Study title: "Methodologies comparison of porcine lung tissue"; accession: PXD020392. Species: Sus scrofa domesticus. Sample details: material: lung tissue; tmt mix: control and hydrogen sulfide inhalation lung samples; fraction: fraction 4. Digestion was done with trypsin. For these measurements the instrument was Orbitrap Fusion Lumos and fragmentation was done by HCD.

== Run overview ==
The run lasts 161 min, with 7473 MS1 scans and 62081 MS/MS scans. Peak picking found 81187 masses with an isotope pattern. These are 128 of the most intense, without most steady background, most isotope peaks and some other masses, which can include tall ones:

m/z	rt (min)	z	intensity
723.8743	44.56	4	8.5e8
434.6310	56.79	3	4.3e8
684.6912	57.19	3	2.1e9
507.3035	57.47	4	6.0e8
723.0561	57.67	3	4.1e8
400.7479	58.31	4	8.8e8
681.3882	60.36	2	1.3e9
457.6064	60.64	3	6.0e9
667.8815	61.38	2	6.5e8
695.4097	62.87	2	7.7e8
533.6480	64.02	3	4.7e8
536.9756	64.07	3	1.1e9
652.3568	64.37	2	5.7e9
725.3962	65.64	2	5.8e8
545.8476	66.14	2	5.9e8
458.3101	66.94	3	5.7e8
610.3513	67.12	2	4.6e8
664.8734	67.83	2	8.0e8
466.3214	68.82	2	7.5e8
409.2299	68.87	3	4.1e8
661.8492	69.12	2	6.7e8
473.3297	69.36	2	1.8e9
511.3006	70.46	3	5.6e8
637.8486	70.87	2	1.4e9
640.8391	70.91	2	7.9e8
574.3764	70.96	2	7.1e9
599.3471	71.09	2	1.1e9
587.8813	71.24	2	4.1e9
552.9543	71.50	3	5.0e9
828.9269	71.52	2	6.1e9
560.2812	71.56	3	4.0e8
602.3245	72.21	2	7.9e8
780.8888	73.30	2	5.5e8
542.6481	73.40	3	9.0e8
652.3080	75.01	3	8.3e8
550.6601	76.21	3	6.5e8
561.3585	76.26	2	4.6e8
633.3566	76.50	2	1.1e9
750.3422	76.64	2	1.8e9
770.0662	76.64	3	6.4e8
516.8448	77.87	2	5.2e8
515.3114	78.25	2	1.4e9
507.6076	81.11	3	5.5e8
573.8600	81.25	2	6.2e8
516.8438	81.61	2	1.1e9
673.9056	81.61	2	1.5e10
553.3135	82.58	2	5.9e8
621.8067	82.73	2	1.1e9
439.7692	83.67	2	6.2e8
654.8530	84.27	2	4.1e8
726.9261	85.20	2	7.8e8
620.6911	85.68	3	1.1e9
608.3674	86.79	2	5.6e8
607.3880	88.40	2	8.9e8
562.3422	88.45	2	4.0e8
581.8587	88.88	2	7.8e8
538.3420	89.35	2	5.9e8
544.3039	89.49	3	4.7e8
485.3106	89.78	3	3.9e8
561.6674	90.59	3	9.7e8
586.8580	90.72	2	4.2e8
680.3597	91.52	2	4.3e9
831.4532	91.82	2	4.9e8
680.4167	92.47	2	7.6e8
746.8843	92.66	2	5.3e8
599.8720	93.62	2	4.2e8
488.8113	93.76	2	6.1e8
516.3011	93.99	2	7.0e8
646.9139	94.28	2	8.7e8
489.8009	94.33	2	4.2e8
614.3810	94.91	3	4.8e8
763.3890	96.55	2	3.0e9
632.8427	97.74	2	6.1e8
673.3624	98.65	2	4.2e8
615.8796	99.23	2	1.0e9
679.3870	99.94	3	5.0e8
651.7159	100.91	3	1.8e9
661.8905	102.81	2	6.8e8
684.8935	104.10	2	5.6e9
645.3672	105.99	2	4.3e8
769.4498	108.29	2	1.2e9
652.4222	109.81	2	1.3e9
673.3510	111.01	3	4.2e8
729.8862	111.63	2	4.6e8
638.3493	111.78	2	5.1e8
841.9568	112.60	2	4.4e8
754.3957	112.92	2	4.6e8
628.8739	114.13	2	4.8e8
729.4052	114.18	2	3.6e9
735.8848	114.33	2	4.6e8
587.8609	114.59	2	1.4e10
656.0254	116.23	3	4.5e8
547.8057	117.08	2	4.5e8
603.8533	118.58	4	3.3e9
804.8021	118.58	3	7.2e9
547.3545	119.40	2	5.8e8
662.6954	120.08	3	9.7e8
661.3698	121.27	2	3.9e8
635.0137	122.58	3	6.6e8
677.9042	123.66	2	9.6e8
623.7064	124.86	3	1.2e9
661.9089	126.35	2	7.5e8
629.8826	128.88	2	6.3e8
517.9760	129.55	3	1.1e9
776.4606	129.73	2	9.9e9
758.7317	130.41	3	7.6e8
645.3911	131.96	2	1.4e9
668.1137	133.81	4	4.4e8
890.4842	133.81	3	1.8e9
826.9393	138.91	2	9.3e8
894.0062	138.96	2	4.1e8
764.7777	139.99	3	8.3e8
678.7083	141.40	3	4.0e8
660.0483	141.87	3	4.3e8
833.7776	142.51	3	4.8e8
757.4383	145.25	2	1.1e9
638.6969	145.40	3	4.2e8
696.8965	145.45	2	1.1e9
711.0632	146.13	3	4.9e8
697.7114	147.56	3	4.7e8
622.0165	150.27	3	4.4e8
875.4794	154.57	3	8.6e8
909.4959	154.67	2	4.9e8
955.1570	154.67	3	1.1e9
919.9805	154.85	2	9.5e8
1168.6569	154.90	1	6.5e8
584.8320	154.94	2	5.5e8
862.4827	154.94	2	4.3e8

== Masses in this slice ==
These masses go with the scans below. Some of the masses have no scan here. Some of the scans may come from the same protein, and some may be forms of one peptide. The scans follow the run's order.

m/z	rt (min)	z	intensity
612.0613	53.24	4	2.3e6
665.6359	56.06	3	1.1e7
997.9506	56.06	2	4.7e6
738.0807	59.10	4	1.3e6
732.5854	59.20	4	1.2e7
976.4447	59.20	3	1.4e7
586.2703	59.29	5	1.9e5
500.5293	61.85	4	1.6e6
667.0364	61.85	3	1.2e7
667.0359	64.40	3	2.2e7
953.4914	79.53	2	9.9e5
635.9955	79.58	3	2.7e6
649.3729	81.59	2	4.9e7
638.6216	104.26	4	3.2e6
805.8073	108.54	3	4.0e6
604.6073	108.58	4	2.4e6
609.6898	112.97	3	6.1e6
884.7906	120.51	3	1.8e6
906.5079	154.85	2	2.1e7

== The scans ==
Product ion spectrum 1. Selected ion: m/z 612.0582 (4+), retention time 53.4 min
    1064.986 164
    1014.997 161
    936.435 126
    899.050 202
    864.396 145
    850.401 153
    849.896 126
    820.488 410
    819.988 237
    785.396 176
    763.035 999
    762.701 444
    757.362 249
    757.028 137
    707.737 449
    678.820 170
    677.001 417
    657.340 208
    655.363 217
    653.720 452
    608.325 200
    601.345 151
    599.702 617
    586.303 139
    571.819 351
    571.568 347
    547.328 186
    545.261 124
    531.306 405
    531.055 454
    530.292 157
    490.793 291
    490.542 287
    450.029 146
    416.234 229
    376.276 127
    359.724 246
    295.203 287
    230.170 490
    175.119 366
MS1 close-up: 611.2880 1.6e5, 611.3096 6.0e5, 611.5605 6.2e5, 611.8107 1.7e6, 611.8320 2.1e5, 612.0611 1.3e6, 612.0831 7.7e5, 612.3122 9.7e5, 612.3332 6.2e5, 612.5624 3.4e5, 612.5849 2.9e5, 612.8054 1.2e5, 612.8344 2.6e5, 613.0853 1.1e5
Match: unidentified

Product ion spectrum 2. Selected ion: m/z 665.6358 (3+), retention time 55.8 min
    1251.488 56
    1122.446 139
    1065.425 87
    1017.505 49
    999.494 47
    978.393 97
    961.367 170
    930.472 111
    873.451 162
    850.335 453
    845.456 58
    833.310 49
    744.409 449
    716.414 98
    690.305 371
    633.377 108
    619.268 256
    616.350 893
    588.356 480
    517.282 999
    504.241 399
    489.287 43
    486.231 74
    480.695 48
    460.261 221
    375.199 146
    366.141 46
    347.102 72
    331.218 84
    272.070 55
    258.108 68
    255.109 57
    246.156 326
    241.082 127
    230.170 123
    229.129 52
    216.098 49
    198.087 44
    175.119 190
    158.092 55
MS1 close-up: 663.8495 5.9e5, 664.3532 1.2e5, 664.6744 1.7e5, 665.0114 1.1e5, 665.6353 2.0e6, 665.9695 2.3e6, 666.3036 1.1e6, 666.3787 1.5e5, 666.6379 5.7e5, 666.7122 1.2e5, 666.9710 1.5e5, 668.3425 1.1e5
Match: [TMT6plex]-TEGVQEGSQC[Carbamidomethyl]ADEEAR (99%)
Source protein: A kinase-anchoring proteins AKAP-5 and AKAP-12 calmodulin (CaM)-binding domain-containing protein (AKAP12, A0A8D0S795)
Labelled peaks:
    1251.488 56 = y11+
    1122.446 139 = y10+
    1065.425 87 = y9+
    1017.505 49 = b8+
    999.494 47 = b8-H2O+
    978.393 97 = y8+
    961.367 170 = y8-NH3+
    930.472 111 = b7+
    873.451 162 = b6+
    850.335 453 = y7+
    845.456 58 = a6+
    833.310 49 = y7-NH3+
    744.409 449 = b5+
    716.414 98 = a5+
    690.305 371 = y6+
    633.377 108 = ?
    619.268 256 = y5+
    616.350 893 = b4+
    588.356 480 = a4+
    517.282 999 = b3+
    504.241 399 = y4+
    489.287 43 = a3+
    486.231 74 = y4-H2O+
    480.695 48 = y8-H2O++
    460.261 221 = b2+
    375.199 146 = y3+
    366.141 46 = ?
    347.102 72 = internal C[Carbamidomethyl]AD
    331.218 84 = b1+
    272.070 55 = ?
    258.108 68 = internal QE
    255.109 57 = ?
    246.156 326 = y2+
    241.082 127 = ?
    230.170 123 = whole tag
    229.129 52 = y2-NH3+
    216.098 49 = internal SQ
    198.087 44 = internal SQ-H2O
    175.119 190 = y1+
    158.092 55 = y1-NH3+

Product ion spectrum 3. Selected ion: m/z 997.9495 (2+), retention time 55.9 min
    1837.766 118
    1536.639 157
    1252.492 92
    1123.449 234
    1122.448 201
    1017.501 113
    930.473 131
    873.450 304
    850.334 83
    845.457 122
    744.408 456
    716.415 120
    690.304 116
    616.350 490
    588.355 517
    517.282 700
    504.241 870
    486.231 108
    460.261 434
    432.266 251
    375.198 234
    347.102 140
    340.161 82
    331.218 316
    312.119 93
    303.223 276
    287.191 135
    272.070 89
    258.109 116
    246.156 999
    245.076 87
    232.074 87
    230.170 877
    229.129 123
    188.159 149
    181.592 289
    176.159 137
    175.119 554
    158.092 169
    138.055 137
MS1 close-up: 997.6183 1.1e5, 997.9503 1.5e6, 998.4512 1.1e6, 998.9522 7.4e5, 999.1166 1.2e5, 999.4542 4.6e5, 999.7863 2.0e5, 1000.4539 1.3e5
The same neutral mass as scan 2, in a different charge state and at about the same time. The peaks in common include that scan's b8+, y1+, y2+, y3+, y4+, y6+, y7+ and y10+.
Match: [TMT6plex]-TEGVQEGSQC[Carbamidomethyl]ADEEAR (99%)
Source protein: A kinase-anchoring proteins AKAP-5 and AKAP-12 calmodulin (CaM)-binding domain-containing protein (AKAP12, A0A8D0S795)
Labelled peaks:
    1837.766 118 = ?
    1536.639 157 = ?
    1252.492 92 = ?
    1123.449 234 = y10+ iso1
    1122.448 201 = y10+
    1017.501 113 = b8+
    930.473 131 = b7+
    873.450 304 = b6+
    850.334 83 = y7+
    845.457 122 = a6+
    744.408 456 = b5+
    716.415 120 = a5+
    690.304 116 = y6+
    616.350 490 = b4+
    588.355 517 = a4+
    517.282 700 = b3+
    504.241 870 = y4+
    486.231 108 = y4-H2O+
    460.261 434 = b2+
    432.266 251 = a2+
    375.198 234 = y3+
    347.102 140 = internal C[Carbamidomethyl]AD
    340.161 82 = ?
    331.218 316 = b1+
    312.119 93 = ?
    303.223 276 = a1+
    287.191 135 = ?
    272.070 89 = ?
    258.109 116 = internal QE
    246.156 999 = y2+
    245.076 87 = internal DE
    232.074 87 = internal C[Carbamidomethyl]A
    230.170 877 = whole tag
    229.129 123 = y2-NH3+
    188.159 149 = ?
    181.592 289 = ?
    176.159 137 = ?
    175.119 554 = y1+
    158.092 169 = y1-NH3+
    138.055 137 = ?

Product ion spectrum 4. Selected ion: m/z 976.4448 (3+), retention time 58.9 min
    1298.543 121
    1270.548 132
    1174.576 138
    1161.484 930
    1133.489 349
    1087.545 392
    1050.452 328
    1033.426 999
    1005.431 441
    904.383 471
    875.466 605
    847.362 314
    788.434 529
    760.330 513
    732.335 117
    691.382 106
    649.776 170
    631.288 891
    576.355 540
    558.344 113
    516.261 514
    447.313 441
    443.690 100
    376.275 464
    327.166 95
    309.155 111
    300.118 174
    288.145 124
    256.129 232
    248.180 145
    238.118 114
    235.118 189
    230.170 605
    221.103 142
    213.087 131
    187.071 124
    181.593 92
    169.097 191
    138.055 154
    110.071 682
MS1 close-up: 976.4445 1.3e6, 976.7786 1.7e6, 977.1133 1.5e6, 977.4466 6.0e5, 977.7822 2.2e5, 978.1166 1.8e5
Match: [TMT6plex]-GGGDDESGEQHPASAESPDSPDEAK[TMT6plex] (99%)
Source protein: A kinase-anchoring proteins AKAP-5 and AKAP-12 calmodulin (CaM)-binding domain-containing protein (AKAP12, A0A8D0S795)
Labelled peaks:
    1298.543 121 = b11+
    1270.548 132 = a11+
    1174.576 138 = y9+
    1161.484 930 = b10+
    1133.489 349 = a10+
    1087.545 392 = y8+
    1050.452 328 = ?
    1033.426 999 = b9+
    1005.431 441 = a9+
    904.383 471 = b8+
    875.466 605 = y6+
    847.362 314 = b7+
    788.434 529 = y5+
    760.330 513 = b6+
    732.335 117 = a6+
    691.382 106 = y4+
    649.776 170 = b11++
    631.288 891 = b5+
    576.355 540 = y3+
    558.344 113 = y3-H2O+
    516.261 514 = b4+
    447.313 441 = y2+
    443.690 100 = ?
    376.275 464 = y1+
    327.166 95 = internal PASA
    309.155 111 = ?
    300.118 174 = internal SPD
    288.145 124 = ?
    256.129 232 = internal PAS
    248.180 145 = ?
    238.118 114 = internal PAS-H2O
    235.118 189 = internal HP
    230.170 605 = whole tag
    221.103 142 = ?
    213.087 131 = internal PD
    187.071 124 = internal GE
    181.593 92 = ?
    169.097 191 = internal PA
    138.055 154 = ?
    110.071 682 = immonium H

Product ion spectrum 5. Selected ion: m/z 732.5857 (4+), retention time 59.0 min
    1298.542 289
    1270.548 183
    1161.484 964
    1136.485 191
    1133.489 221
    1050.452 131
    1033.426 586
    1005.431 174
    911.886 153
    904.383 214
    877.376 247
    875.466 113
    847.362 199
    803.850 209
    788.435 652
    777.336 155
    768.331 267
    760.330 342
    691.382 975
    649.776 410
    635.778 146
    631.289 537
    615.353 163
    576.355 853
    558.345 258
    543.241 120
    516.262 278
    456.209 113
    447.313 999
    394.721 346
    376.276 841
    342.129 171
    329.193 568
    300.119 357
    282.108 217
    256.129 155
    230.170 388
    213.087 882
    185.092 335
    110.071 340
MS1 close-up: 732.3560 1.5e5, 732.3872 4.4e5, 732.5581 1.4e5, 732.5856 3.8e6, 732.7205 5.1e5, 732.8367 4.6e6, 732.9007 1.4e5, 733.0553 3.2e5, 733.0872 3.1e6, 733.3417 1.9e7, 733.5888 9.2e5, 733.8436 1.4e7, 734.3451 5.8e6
The same neutral mass as scan 4, at another charge and at about the same time. Shared peaks include that scan's b11+, b11++, y1+, y2+, y3+, y4+, y5+ and y6+.
Match: [TMT6plex]-GGGDDESGEQHPASAESPDSPDEAK[TMT6plex] (99%)
Source protein: A kinase-anchoring proteins AKAP-5 and AKAP-12 calmodulin (CaM)-binding domain-containing protein (AKAP12, A0A8D0S795)
Labelled peaks:
    1298.542 289 = b11+
    1270.548 183 = a11+
    1161.484 964 = b10+
    1136.485 191 = ?
    1133.489 221 = a10+
    1050.452 131 = ?
    1033.426 586 = b9+
    1005.431 174 = a9+
    911.886 153 = b17-H2O++
    904.383 214 = b8+
    877.376 247 = b16++
    875.466 113 = y6+
    847.362 199 = b7+
    803.850 209 = b15-H2O++
    788.435 652 = y5+
    777.336 155 = b14++
    768.331 267 = b14-H2O++
    760.330 342 = b6+
    691.382 975 = y4+
    649.776 410 = b11++
    635.778 146 = ?
    631.289 537 = b5+
    615.353 163 = ?
    576.355 853 = y3+
    558.345 258 = y3-H2O+
    543.241 120 = internal PASAES
    516.262 278 = b4+
    456.209 113 = internal PASAE
    447.313 999 = y2+
    394.721 346 = y5++
    376.276 841 = y1+
    342.129 171 = internal PDE
    329.193 568 = ?
    300.119 357 = internal SPD
    282.108 217 = internal SPD-H2O
    256.129 155 = internal PAS
    230.170 388 = whole tag
    213.087 882 = internal PD
    185.092 335 = internal SP
    110.071 340 = immonium H

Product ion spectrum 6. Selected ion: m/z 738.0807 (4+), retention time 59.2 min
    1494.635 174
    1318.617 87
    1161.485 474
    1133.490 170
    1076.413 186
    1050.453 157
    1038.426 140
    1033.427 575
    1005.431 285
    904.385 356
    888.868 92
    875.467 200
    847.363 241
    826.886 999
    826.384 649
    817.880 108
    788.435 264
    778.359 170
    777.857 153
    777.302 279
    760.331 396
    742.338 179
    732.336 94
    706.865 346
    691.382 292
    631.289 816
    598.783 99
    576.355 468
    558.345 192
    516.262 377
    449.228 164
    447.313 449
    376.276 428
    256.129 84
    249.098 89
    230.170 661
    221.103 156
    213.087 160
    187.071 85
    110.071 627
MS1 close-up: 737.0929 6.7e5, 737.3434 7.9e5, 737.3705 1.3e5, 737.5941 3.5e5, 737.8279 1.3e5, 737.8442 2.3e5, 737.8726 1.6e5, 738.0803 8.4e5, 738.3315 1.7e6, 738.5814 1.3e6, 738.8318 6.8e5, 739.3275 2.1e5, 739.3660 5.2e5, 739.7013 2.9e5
Compared with scan 5, this peptide measures about 21.98 Da heavier. Recurring here: scan 5's b9+, b10+, y1+, y2+, y3+, y4+, y5+ and y6+.
Match: [TMT6plex]-GGGDDESGEQHPASAESPDSPDEAK[TMT6plex] plus a sodium ion in place of a proton (+21.982 Da), site not determined (90%)
Source protein: A kinase-anchoring proteins AKAP-5 and AKAP-12 calmodulin (CaM)-binding domain-containing protein (AKAP12, A0A8D0S795)
Labelled peaks:
    1494.635 174 = ?
    1318.617 87 = ?
    1161.485 474 = b10+
    1133.490 170 = a10+
    1076.413 186 = ?
    1050.453 157 = ?
    1038.426 140 = ?
    1033.427 575 = b9+
    1005.431 285 = a9+
    904.385 356 = b8+
    888.868 92 = ?
    875.467 200 = y6+
    847.363 241 = b7+
    826.886 999 = y14++ iso1
    826.384 649 = y14++
    817.880 108 = ?
    788.435 264 = y5+
    778.359 170 = y13++ iso1
    777.857 153 = y13++
    777.302 279 = ?
    760.331 396 = b6+
    742.338 179 = y12++
    732.336 94 = a6+
    706.865 346 = ?
    691.382 292 = y4+
    631.289 816 = b5+
    598.783 99 = ?
    576.355 468 = y3+
    558.345 192 = y3-H2O+
    516.262 377 = b4+
    449.228 164 = ?
    447.313 449 = y2+
    376.276 428 = y1+
    256.129 84 = internal PAS
    249.098 89 = ?
    230.170 661 = whole tag
    221.103 156 = ?
    213.087 160 = internal PD
    187.071 85 = internal GE
    110.071 627 = immonium H

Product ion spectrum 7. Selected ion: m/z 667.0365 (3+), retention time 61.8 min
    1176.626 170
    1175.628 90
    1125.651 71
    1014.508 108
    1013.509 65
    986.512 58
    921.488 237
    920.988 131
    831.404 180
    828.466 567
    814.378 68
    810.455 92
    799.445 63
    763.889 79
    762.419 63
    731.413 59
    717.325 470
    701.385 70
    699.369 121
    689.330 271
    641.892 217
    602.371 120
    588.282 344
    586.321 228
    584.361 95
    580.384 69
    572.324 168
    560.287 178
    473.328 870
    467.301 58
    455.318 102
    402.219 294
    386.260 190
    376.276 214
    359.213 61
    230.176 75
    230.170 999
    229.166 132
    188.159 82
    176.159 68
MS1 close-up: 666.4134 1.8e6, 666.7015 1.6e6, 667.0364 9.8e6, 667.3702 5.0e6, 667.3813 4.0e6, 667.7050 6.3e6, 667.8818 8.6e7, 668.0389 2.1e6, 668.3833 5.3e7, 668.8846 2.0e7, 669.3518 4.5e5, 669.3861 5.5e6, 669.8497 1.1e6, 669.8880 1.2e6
Match: [TMT6plex]-GN[Deamidated]GEEPK[TMT6plex]PEEPK[TMT6plex] (98%)
Source protein: A kinase-anchoring proteins AKAP-5 and AKAP-12 calmodulin (CaM)-binding domain-containing protein (AKAP12, A0A8D0S795)
Labelled peaks:
    1176.626 170 = ?
    1175.628 90 = ?
    1125.651 71 = ?
    1014.508 108 = ?
    1013.509 65 = ?
    986.512 58 = ?
    921.488 237 = ?
    920.988 131 = ?
    831.404 180 = ?
    828.466 567 = y5+
    814.378 68 = b6+
    810.455 92 = y5-H2O+
    799.445 63 = y10++
    763.889 79 = b10++
    762.419 63 = y9-NH3++
    731.413 59 = y4+
    717.325 470 = b5+
    701.385 70 = ?
    699.369 121 = b9++
    689.330 271 = a5+
    641.892 217 = y7++
    602.371 120 = y3+
    588.282 344 = b4+
    586.321 228 = b7++
    584.361 95 = y3-H2O+
    580.384 69 = ?
    572.324 168 = ?
    560.287 178 = a4+
    473.328 870 = y2+
    467.301 58 = ?
    455.318 102 = y2-H2O+
    402.219 294 = b2+
    386.260 190 = ?
    376.276 214 = y1+
    359.213 61 = ?
    230.176 75 = ?
    230.170 999 = whole tag
    229.166 132 = ?
    188.159 82 = ?
    176.159 68 = ?

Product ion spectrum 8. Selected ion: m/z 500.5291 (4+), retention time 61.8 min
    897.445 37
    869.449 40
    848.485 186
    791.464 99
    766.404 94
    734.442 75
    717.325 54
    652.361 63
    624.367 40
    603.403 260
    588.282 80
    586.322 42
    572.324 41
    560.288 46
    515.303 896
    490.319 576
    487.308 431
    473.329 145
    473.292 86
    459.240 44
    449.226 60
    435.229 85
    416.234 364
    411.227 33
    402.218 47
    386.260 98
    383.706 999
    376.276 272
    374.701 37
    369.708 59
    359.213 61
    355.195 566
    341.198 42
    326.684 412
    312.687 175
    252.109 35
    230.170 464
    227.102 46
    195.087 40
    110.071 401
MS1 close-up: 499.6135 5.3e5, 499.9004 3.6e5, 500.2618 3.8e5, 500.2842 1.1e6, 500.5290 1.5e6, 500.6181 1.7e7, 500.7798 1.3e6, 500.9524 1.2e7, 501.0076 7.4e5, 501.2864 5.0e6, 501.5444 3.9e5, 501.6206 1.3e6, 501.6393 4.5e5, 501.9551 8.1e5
Same neutral mass as scan 7, at another charge and at about the same time. Recurring here: scan 7's b2+, b4+, b5+, b7++, y1+ and y2+.
Match: [TMT6plex]-GN[Deamidated]GEEPK[TMT6plex]PEEPK[TMT6plex] (90%)
Source protein: A kinase-anchoring proteins AKAP-5 and AKAP-12 calmodulin (CaM)-binding domain-containing protein (AKAP12, A0A8D0S795)
Labelled peaks:
    897.445 37 = ?
    869.449 40 = ?
    848.485 186 = ?
    791.464 99 = ?
    766.404 94 = ?
    734.442 75 = ?
    717.325 54 = b5+
    652.361 63 = ?
    624.367 40 = ?
    603.403 260 = ?
    588.282 80 = b4+
    586.322 42 = b7++
    572.324 41 = ?
    560.288 46 = a4+
    515.303 896 = ?
    490.319 576 = ?
    487.308 431 = ?
    473.329 145 = y2+
    473.292 86 = ?
    459.240 44 = b3+
    449.226 60 = ?
    435.229 85 = ?
    416.234 364 = ?
    411.227 33 = ?
    402.218 47 = b2+
    386.260 98 = ?
    383.706 999 = ?
    376.276 272 = y1+
    374.701 37 = ?
    369.708 59 = ?
    359.213 61 = ?
    355.195 566 = ?
    341.198 42 = ?
    326.684 412 = ?
    312.687 175 = ?
    252.109 35 = ?
    230.170 464 = whole tag
    227.102 46 = ?
    195.087 40 = ?
    110.071 401 = ?

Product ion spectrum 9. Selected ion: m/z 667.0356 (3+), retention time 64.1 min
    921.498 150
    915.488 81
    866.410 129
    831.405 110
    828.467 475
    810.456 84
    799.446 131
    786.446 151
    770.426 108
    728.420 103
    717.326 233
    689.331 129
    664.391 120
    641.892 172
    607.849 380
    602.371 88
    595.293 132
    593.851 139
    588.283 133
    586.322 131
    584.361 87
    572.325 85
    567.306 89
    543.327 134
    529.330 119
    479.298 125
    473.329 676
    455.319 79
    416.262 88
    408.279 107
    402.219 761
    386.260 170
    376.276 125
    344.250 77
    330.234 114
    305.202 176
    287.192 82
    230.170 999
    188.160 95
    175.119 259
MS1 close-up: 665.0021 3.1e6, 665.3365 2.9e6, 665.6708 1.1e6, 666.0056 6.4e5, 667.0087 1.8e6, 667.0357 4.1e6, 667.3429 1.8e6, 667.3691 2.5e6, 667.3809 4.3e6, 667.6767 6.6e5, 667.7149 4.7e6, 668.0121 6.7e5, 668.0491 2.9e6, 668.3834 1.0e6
Same neutral mass as scan 8, in a different charge state, but 2 min later. The peaks in common include scan 8's b2+, b4+, b5+, b7++, y1+ and y2+.
Match: [TMT6plex]-GN[Deamidated]GEEPK[TMT6plex]PEEPK[TMT6plex] (99%)
Source protein: A kinase-anchoring proteins AKAP-5 and AKAP-12 calmodulin (CaM)-binding domain-containing protein (AKAP12, A0A8D0S795)
Labelled peaks:
    921.498 150 = ?
    915.488 81 = ?
    866.410 129 = ?
    831.405 110 = ?
    828.467 475 = y5+
    810.456 84 = y5-H2O+
    799.446 131 = y10++
    786.446 151 = ?
    770.426 108 = ?
    728.420 103 = ?
    717.326 233 = b5+
    689.331 129 = a5+
    664.391 120 = ?
    641.892 172 = y7++
    607.849 380 = ?
    602.371 88 = y3+
    595.293 132 = ?
    593.851 139 = ?
    588.283 133 = b4+
    586.322 131 = b7++
    584.361 87 = y3-H2O+
    572.325 85 = ?
    567.306 89 = ?
    543.327 134 = ?
    529.330 119 = ?
    479.298 125 = ?
    473.329 676 = y2+
    455.319 79 = y2-H2O+
    416.262 88 = ?
    408.279 107 = ?
    402.219 761 = b2+
    386.260 170 = ?
    376.276 125 = y1+
    344.250 77 = ?
    330.234 114 = ?
    305.202 176 = ?
    287.192 82 = b1+
    230.170 999 = whole tag
    188.160 95 = ?
    175.119 259 = ?

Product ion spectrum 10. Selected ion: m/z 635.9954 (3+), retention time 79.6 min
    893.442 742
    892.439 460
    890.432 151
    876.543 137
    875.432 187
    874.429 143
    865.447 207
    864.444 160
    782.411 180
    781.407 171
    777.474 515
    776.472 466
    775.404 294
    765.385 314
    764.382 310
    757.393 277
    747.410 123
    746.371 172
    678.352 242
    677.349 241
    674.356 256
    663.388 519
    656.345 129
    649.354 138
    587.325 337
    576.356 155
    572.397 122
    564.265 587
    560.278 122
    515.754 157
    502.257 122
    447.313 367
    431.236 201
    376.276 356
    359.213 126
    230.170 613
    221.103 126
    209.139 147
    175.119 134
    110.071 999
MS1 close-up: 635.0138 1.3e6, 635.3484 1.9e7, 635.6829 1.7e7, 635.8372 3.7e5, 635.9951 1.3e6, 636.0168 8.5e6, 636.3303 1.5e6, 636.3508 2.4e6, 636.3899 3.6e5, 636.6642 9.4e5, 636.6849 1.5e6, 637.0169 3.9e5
Match: [TMT6plex]-ELDSTIQTTQEGQAR (99%)
Source protein: A kinase-anchoring proteins AKAP-5 and AKAP-12 calmodulin (CaM)-binding domain-containing protein (AKAP12, A0A8D0S795)
Labelled peaks:
    893.442 742 = ?
    892.439 460 = ?
    890.432 151 = y8+
    876.543 137 = ?
    875.432 187 = ?
    874.429 143 = ?
    865.447 207 = ?
    864.444 160 = ?
    782.411 180 = ?
    781.407 171 = ?
    777.474 515 = ?
    776.472 466 = ?
    775.404 294 = b5+
    765.385 314 = y14-H2O++
    764.382 310 = ?
    757.393 277 = b5-H2O+
    747.410 123 = a5+
    746.371 172 = ?
    678.352 242 = ?
    677.349 241 = ?
    674.356 256 = b4+
    663.388 519 = ?
    656.345 129 = b4-H2O+
    649.354 138 = ?
    587.325 337 = b3+
    576.356 155 = ?
    572.397 122 = ?
    564.265 587 = ?
    560.278 122 = y5+
    515.754 157 = ?
    502.257 122 = ?
    447.313 367 = ?
    431.236 201 = y4+
    376.276 356 = ?
    359.213 126 = b1+
    230.170 613 = whole tag
    221.103 126 = ?
    209.139 147 = ?
    175.119 134 = y1+
    110.071 999 = ?
Apparently also in the isolation window: [TMT6plex]-SSC[Carbamidomethyl]ISQHVISEAK[TMT6plex], 3+, precursor 635.35. Ions: y1+ 376.276, y2+ 447.313, b3+ 564.265, y3+ 576.356, y4+ 663.388, b4+ 677.349, b5+ 764.382, y5+ 776.472, b6+ 892.439

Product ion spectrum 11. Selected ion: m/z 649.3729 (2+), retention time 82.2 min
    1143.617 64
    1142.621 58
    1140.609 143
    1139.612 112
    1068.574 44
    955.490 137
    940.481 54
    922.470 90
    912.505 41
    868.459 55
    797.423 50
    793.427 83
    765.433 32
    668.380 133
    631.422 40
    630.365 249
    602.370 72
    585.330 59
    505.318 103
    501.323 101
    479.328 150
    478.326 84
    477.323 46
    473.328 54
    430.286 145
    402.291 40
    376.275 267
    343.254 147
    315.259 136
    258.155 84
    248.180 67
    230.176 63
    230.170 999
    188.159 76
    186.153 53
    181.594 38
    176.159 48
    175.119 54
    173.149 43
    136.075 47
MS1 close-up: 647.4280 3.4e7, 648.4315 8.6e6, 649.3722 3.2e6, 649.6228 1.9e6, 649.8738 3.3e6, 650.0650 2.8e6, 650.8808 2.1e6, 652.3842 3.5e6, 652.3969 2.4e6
Match: [TMT6plex]-LSAEYEK[TMT6plex] (99%)
Source protein: A kinase-anchoring proteins AKAP-5 and AKAP-12 calmodulin (CaM)-binding domain-containing protein (AKAP12, A0A8D0S795)
Labelled peaks:
    1143.617 64 = ?
    1142.621 58 = ?
    1140.609 143 = ?
    1139.612 112 = ?
    1068.574 44 = ?
    955.490 137 = y6+
    940.481 54 = ?
    922.470 90 = b6+
    912.505 41 = ?
    868.459 55 = y5+
    797.423 50 = y4+
    793.427 83 = b5+
    765.433 32 = a5+
    668.380 133 = y3+
    631.422 40 = ?
    630.365 249 = b4+
    602.370 72 = a4+
    585.330 59 = ?
    505.318 103 = y2+
    501.323 101 = b3+
    479.328 150 = ?
    478.326 84 = ?
    477.323 46 = ?
    473.328 54 = a3+
    430.286 145 = b2+
    402.291 40 = a2+
    376.275 267 = y1+
    343.254 147 = b1+
    315.259 136 = a1+
    258.155 84 = ?
    248.180 67 = ?
    230.176 63 = ?
    230.170 999 = whole tag
    188.159 76 = ?
    186.153 53 = ?
    181.594 38 = ?
    176.159 48 = ?
    175.119 54 = ?
    173.149 43 = ?
    136.075 47 = immonium Y

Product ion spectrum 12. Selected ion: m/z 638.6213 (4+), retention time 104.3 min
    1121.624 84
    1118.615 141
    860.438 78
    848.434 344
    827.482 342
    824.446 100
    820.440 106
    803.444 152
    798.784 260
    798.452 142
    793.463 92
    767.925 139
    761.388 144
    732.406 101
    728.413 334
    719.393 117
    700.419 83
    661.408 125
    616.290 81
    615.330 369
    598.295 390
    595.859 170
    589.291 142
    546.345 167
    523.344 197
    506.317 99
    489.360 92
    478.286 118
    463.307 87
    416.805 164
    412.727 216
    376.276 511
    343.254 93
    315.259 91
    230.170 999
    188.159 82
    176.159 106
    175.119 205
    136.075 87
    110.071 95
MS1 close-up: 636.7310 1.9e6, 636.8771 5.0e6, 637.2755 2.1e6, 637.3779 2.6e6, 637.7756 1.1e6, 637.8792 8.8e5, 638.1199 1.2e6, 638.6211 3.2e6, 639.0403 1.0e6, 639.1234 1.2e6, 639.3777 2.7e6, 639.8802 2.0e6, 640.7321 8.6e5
Match: [TMT6plex]-LSESDK[TMT6plex]EDELDK[TMT6plex]VK[TMT6plex] (90%)
Source protein: A kinase-anchoring proteins AKAP-5 and AKAP-12 calmodulin (CaM)-binding domain-containing protein (AKAP12, A0A8D0S795)
Labelled peaks:
    1121.624 84 = ?
    1118.615 141 = ?
    860.438 78 = b11++
    848.434 344 = ?
    827.482 342 = ?
    824.446 100 = ?
    820.440 106 = ?
    803.444 152 = ?
    798.784 260 = ?
    798.452 142 = ?
    793.463 92 = ?
    767.925 139 = ?
    761.388 144 = b5+
    732.406 101 = ?
    728.413 334 = ?
    719.393 117 = ?
    700.419 83 = ?
    661.408 125 = ?
    616.290 81 = ?
    615.330 369 = ?
    598.295 390 = ?
    595.859 170 = ?
    589.291 142 = ?
    546.345 167 = ?
    523.344 197 = ?
    506.317 99 = ?
    489.360 92 = ?
    478.286 118 = ?
    463.307 87 = ?
    416.805 164 = y3++
    412.727 216 = ?
    376.276 511 = y1+
    343.254 93 = b1+
    315.259 91 = a1+
    230.170 999 = whole tag
    188.159 82 = ?
    176.159 106 = ?
    175.119 205 = ?
    136.075 87 = ?
    110.071 95 = ?

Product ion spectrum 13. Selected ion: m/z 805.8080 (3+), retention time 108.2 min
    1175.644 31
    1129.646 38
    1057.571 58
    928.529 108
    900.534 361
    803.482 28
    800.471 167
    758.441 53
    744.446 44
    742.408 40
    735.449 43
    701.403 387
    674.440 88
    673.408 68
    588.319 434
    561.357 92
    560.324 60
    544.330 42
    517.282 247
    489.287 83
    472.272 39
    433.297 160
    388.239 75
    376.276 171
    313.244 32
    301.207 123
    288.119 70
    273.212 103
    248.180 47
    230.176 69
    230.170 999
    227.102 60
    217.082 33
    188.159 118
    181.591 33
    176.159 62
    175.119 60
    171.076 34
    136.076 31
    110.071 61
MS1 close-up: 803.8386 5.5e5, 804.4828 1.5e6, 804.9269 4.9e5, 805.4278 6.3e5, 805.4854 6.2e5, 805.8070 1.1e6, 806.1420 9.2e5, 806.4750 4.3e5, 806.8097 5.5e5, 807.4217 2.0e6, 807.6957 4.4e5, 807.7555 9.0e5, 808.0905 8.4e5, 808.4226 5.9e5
Match: [TMT6plex]-ASEALVQETK[TMT6plex]PELQGK[TMT6plex] (99%)
Source protein: A kinase-anchoring proteins AKAP-5 and AKAP-12 calmodulin (CaM)-binding domain-containing protein (AKAP12, A0A8D0S795)
Labelled peaks:
    1175.644 31 = ?
    1129.646 38 = ?
    1057.571 58 = b8+
    928.529 108 = b7+
    900.534 361 = y6+
    803.482 28 = y5+
    800.471 167 = b6+
    758.441 53 = b10++
    744.446 44 = y9++
    742.408 40 = ?
    735.449 43 = ?
    701.403 387 = b5+
    674.440 88 = y4+
    673.408 68 = a5+
    588.319 434 = b4+
    561.357 92 = y3+
    560.324 60 = a4+
    544.330 42 = y3-NH3+
    517.282 247 = b3+
    489.287 83 = a3+
    472.272 39 = ?
    433.297 160 = y2+
    388.239 75 = b2+
    376.276 171 = y1+
    313.244 32 = ?
    301.207 123 = b1+
    288.119 70 = internal SEA
    273.212 103 = a1+
    248.180 47 = ?
    230.176 69 = ?
    230.170 999 = whole tag
    227.102 60 = internal PE
    217.082 33 = internal SE
    188.159 118 = ?
    181.591 33 = ?
    176.159 62 = ?
    175.119 60 = ?
    171.076 34 = ?
    136.076 31 = ?
    110.071 61 = ?

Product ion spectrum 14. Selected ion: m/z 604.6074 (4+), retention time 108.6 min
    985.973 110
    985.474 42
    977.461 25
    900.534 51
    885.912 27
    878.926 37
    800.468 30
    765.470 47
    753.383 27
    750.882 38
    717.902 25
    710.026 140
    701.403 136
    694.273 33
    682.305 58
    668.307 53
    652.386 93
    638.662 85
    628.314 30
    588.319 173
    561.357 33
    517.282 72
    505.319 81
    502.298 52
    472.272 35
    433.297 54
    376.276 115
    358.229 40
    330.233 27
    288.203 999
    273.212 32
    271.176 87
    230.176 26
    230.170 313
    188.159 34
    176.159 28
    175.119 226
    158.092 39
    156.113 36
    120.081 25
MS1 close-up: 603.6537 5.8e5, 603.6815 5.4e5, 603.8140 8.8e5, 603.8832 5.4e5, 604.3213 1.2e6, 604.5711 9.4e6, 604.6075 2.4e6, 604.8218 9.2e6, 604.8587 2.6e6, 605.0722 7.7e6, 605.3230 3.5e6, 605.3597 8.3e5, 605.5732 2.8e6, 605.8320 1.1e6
Same neutral mass as scan 13, at another charge and at about the same time. Shared peaks include that scan's b3+, b4+, b5+, b6+, y1+, y2+, y3+ and y6+.
Match: [TMT6plex]-ASEALVQETK[TMT6plex]PELQGK[TMT6plex] (99%)
Source protein: A kinase-anchoring proteins AKAP-5 and AKAP-12 calmodulin (CaM)-binding domain-containing protein (AKAP12, A0A8D0S795)
Labelled peaks:
    985.973 110 = ?
    985.474 42 = ?
    977.461 25 = ?
    900.534 51 = y6+
    885.912 27 = ?
    878.926 37 = ?
    800.468 30 = b6+
    765.470 47 = ?
    753.383 27 = ?
    750.882 38 = ?
    717.902 25 = ?
    710.026 140 = ?
    701.403 136 = b5+
    694.273 33 = ?
    682.305 58 = ?
    668.307 53 = ?
    652.386 93 = ?
    638.662 85 = ?
    628.314 30 = ?
    588.319 173 = b4+
    561.357 33 = y3+
    517.282 72 = b3+
    505.319 81 = ?
    502.298 52 = ?
    472.272 35 = ?
    433.297 54 = y2+
    376.276 115 = y1+
    358.229 40 = ?
    330.233 27 = ?
    288.203 999 = ?
    273.212 32 = a1+
    271.176 87 = ?
    230.176 26 = ?
    230.170 313 = whole tag
    188.159 34 = ?
    176.159 28 = ?
    175.119 226 = ?
    158.092 39 = ?
    156.113 36 = ?
    120.081 25 = ?

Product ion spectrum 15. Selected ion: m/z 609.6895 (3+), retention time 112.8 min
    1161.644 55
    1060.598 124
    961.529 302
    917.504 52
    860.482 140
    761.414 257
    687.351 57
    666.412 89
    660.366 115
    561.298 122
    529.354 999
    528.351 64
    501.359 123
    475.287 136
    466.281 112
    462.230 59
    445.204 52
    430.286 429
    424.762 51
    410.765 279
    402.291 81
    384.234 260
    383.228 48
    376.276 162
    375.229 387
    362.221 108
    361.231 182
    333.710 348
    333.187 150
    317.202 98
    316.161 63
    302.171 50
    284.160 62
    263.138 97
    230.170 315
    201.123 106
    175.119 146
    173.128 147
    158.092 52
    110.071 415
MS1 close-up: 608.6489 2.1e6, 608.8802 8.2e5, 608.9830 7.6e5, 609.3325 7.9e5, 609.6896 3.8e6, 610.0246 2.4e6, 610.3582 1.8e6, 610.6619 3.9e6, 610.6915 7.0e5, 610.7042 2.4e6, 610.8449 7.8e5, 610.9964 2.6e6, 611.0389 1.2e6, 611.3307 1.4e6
Match: [TMT6plex]-SLVHTVTVTVVEGTR (99%)
Source protein: A kinase-anchoring proteins AKAP-5 and AKAP-12 calmodulin (CaM)-binding domain-containing protein (AKAP12, A0A8D0S795)
Labelled peaks:
    1161.644 55 = y11+
    1060.598 124 = y10+
    961.529 302 = y9+
    917.504 52 = ?
    860.482 140 = y8+
    761.414 257 = y7+
    687.351 57 = ?
    666.412 89 = b4+
    660.366 115 = y6+
    561.298 122 = y5+
    529.354 999 = b3+
    528.351 64 = ?
    501.359 123 = a3+
    475.287 136 = b7-H2O++
    466.281 112 = ?
    462.230 59 = y4+
    445.204 52 = y4-NH3+
    430.286 429 = b2+
    424.762 51 = b6-H2O++
    410.765 279 = ?
    402.291 81 = a2+
    384.234 260 = b5++
    383.228 48 = ?
    376.276 162 = ?
    375.229 387 = b5-H2O++
    362.221 108 = ?
    361.231 182 = ?
    333.710 348 = b4++
    333.187 150 = y3+
    317.202 98 = b1+
    316.161 63 = y3-NH3+
    302.171 50 = internal TVT
    284.160 62 = internal TVT-H2O
    263.138 97 = ?
    230.170 315 = whole tag
    201.123 106 = internal TV
    175.119 146 = y1+
    173.128 147 = internal TV-CO
    158.092 52 = y1-NH3+
    110.071 415 = immonium H

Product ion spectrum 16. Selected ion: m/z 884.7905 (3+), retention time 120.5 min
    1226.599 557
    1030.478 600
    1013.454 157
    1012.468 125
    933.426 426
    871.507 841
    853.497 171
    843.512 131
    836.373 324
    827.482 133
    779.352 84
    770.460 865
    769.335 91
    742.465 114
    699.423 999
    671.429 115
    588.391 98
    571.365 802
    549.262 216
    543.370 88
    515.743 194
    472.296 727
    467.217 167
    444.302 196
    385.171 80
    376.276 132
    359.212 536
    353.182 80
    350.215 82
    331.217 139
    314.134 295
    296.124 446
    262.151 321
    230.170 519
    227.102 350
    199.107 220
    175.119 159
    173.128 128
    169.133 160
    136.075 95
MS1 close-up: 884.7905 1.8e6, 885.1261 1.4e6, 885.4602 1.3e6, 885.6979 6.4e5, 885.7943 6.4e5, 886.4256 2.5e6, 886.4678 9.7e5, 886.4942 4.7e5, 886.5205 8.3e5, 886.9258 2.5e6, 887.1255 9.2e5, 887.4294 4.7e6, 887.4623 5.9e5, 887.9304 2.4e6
Match: [TMT6plex]-EIVQATPESLEPVPPGTESAESR (99%)
Source protein: A kinase-anchoring proteins AKAP-5 and AKAP-12 calmodulin (CaM)-binding domain-containing protein (AKAP12, A0A8D0S795)
Labelled peaks:
    1226.599 557 = y12+
    1030.478 600 = y10+
    1013.454 157 = y10-NH3+
    1012.468 125 = y10-H2O+
    933.426 426 = y9+
    871.507 841 = b6+
    853.497 171 = b6-H2O+
    843.512 131 = a6+
    836.373 324 = y8+
    827.482 133 = ?
    779.352 84 = y7+
    770.460 865 = b5+
    769.335 91 = ?
    742.465 114 = a5+
    699.423 999 = b4+
    671.429 115 = a4+
    588.391 98 = ?
    571.365 802 = b3+
    549.262 216 = y5+
    543.370 88 = a3+
    515.743 194 = y10++
    472.296 727 = b2+
    467.217 167 = y9++
    444.302 196 = a2+
    385.171 80 = internal PGTE
    376.276 132 = ?
    359.212 536 = b1+
    353.182 80 = internal PPGT
    350.215 82 = ?
    331.217 139 = a1+
    314.134 295 = internal PES
    296.124 446 = internal PES-H2O
    262.151 321 = y2+
    230.170 519 = whole tag
    227.102 350 = internal PE
    199.107 220 = internal TP
    175.119 159 = y1+
    173.128 128 = ?
    169.133 160 = ?
    136.075 95 = ?

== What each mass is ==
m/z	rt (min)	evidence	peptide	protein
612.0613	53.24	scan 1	unknown	-
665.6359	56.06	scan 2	[TMT6plex]-TEGVQEGSQC[Carbamidomethyl]ADEEAR	AKAP12
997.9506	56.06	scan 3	[TMT6plex]-TEGVQEGSQC[Carbamidomethyl]ADEEAR	AKAP12
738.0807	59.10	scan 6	[TMT6plex]-GGGDDESGEQHPASAESPDSPDEAK[TMT6plex] + a sodium ion in place of a proton (+21.982 Da) (site open)	AKAP12
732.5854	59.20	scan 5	[TMT6plex]-GGGDDESGEQHPASAESPDSPDEAK[TMT6plex]	AKAP12
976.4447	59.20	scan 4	[TMT6plex]-GGGDDESGEQHPASAESPDSPDEAK[TMT6plex]	AKAP12
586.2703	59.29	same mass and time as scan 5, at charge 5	[TMT6plex]-GGGDDESGEQHPASAESPDSPDEAK[TMT6plex]	AKAP12
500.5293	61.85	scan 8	[TMT6plex]-GN[Deamidated]GEEPK[TMT6plex]PEEPK[TMT6plex]	AKAP12
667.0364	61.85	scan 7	[TMT6plex]-GN[Deamidated]GEEPK[TMT6plex]PEEPK[TMT6plex]	AKAP12
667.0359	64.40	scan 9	[TMT6plex]-GN[Deamidated]GEEPK[TMT6plex]PEEPK[TMT6plex]	AKAP12
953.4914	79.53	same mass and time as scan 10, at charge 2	[TMT6plex]-ELDSTIQTTQEGQAR	AKAP12
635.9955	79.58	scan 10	[TMT6plex]-ELDSTIQTTQEGQAR	AKAP12
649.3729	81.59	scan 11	[TMT6plex]-LSAEYEK[TMT6plex]	AKAP12
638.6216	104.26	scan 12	[TMT6plex]-LSESDK[TMT6plex]EDELDK[TMT6plex]VK[TMT6plex]	AKAP12
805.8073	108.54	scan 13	[TMT6plex]-ASEALVQETK[TMT6plex]PELQGK[TMT6plex]	AKAP12
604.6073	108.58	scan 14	[TMT6plex]-ASEALVQETK[TMT6plex]PELQGK[TMT6plex]	AKAP12
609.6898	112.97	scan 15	[TMT6plex]-SLVHTVTVTVVEGTR	AKAP12
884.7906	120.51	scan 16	[TMT6plex]-EIVQATPESLEPVPPGTESAESR	AKAP12
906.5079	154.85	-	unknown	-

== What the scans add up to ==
- Scans 2, 3, 4, 5, 6, 7, 8, 9, 10, 11, 12, 13, 14, 15 and 16: 9 peptides of A kinase-anchoring proteins AKAP-5 and AKAP-12 calmodulin (CaM)-binding domain-containing protein (AKAP12, A0A8D0S795). These scans cover residues 349-355, 503-527, 591-604, 624-635, 852-866, 1025-1039, 1063-1101 and 1226-1241 of its 1736 residues.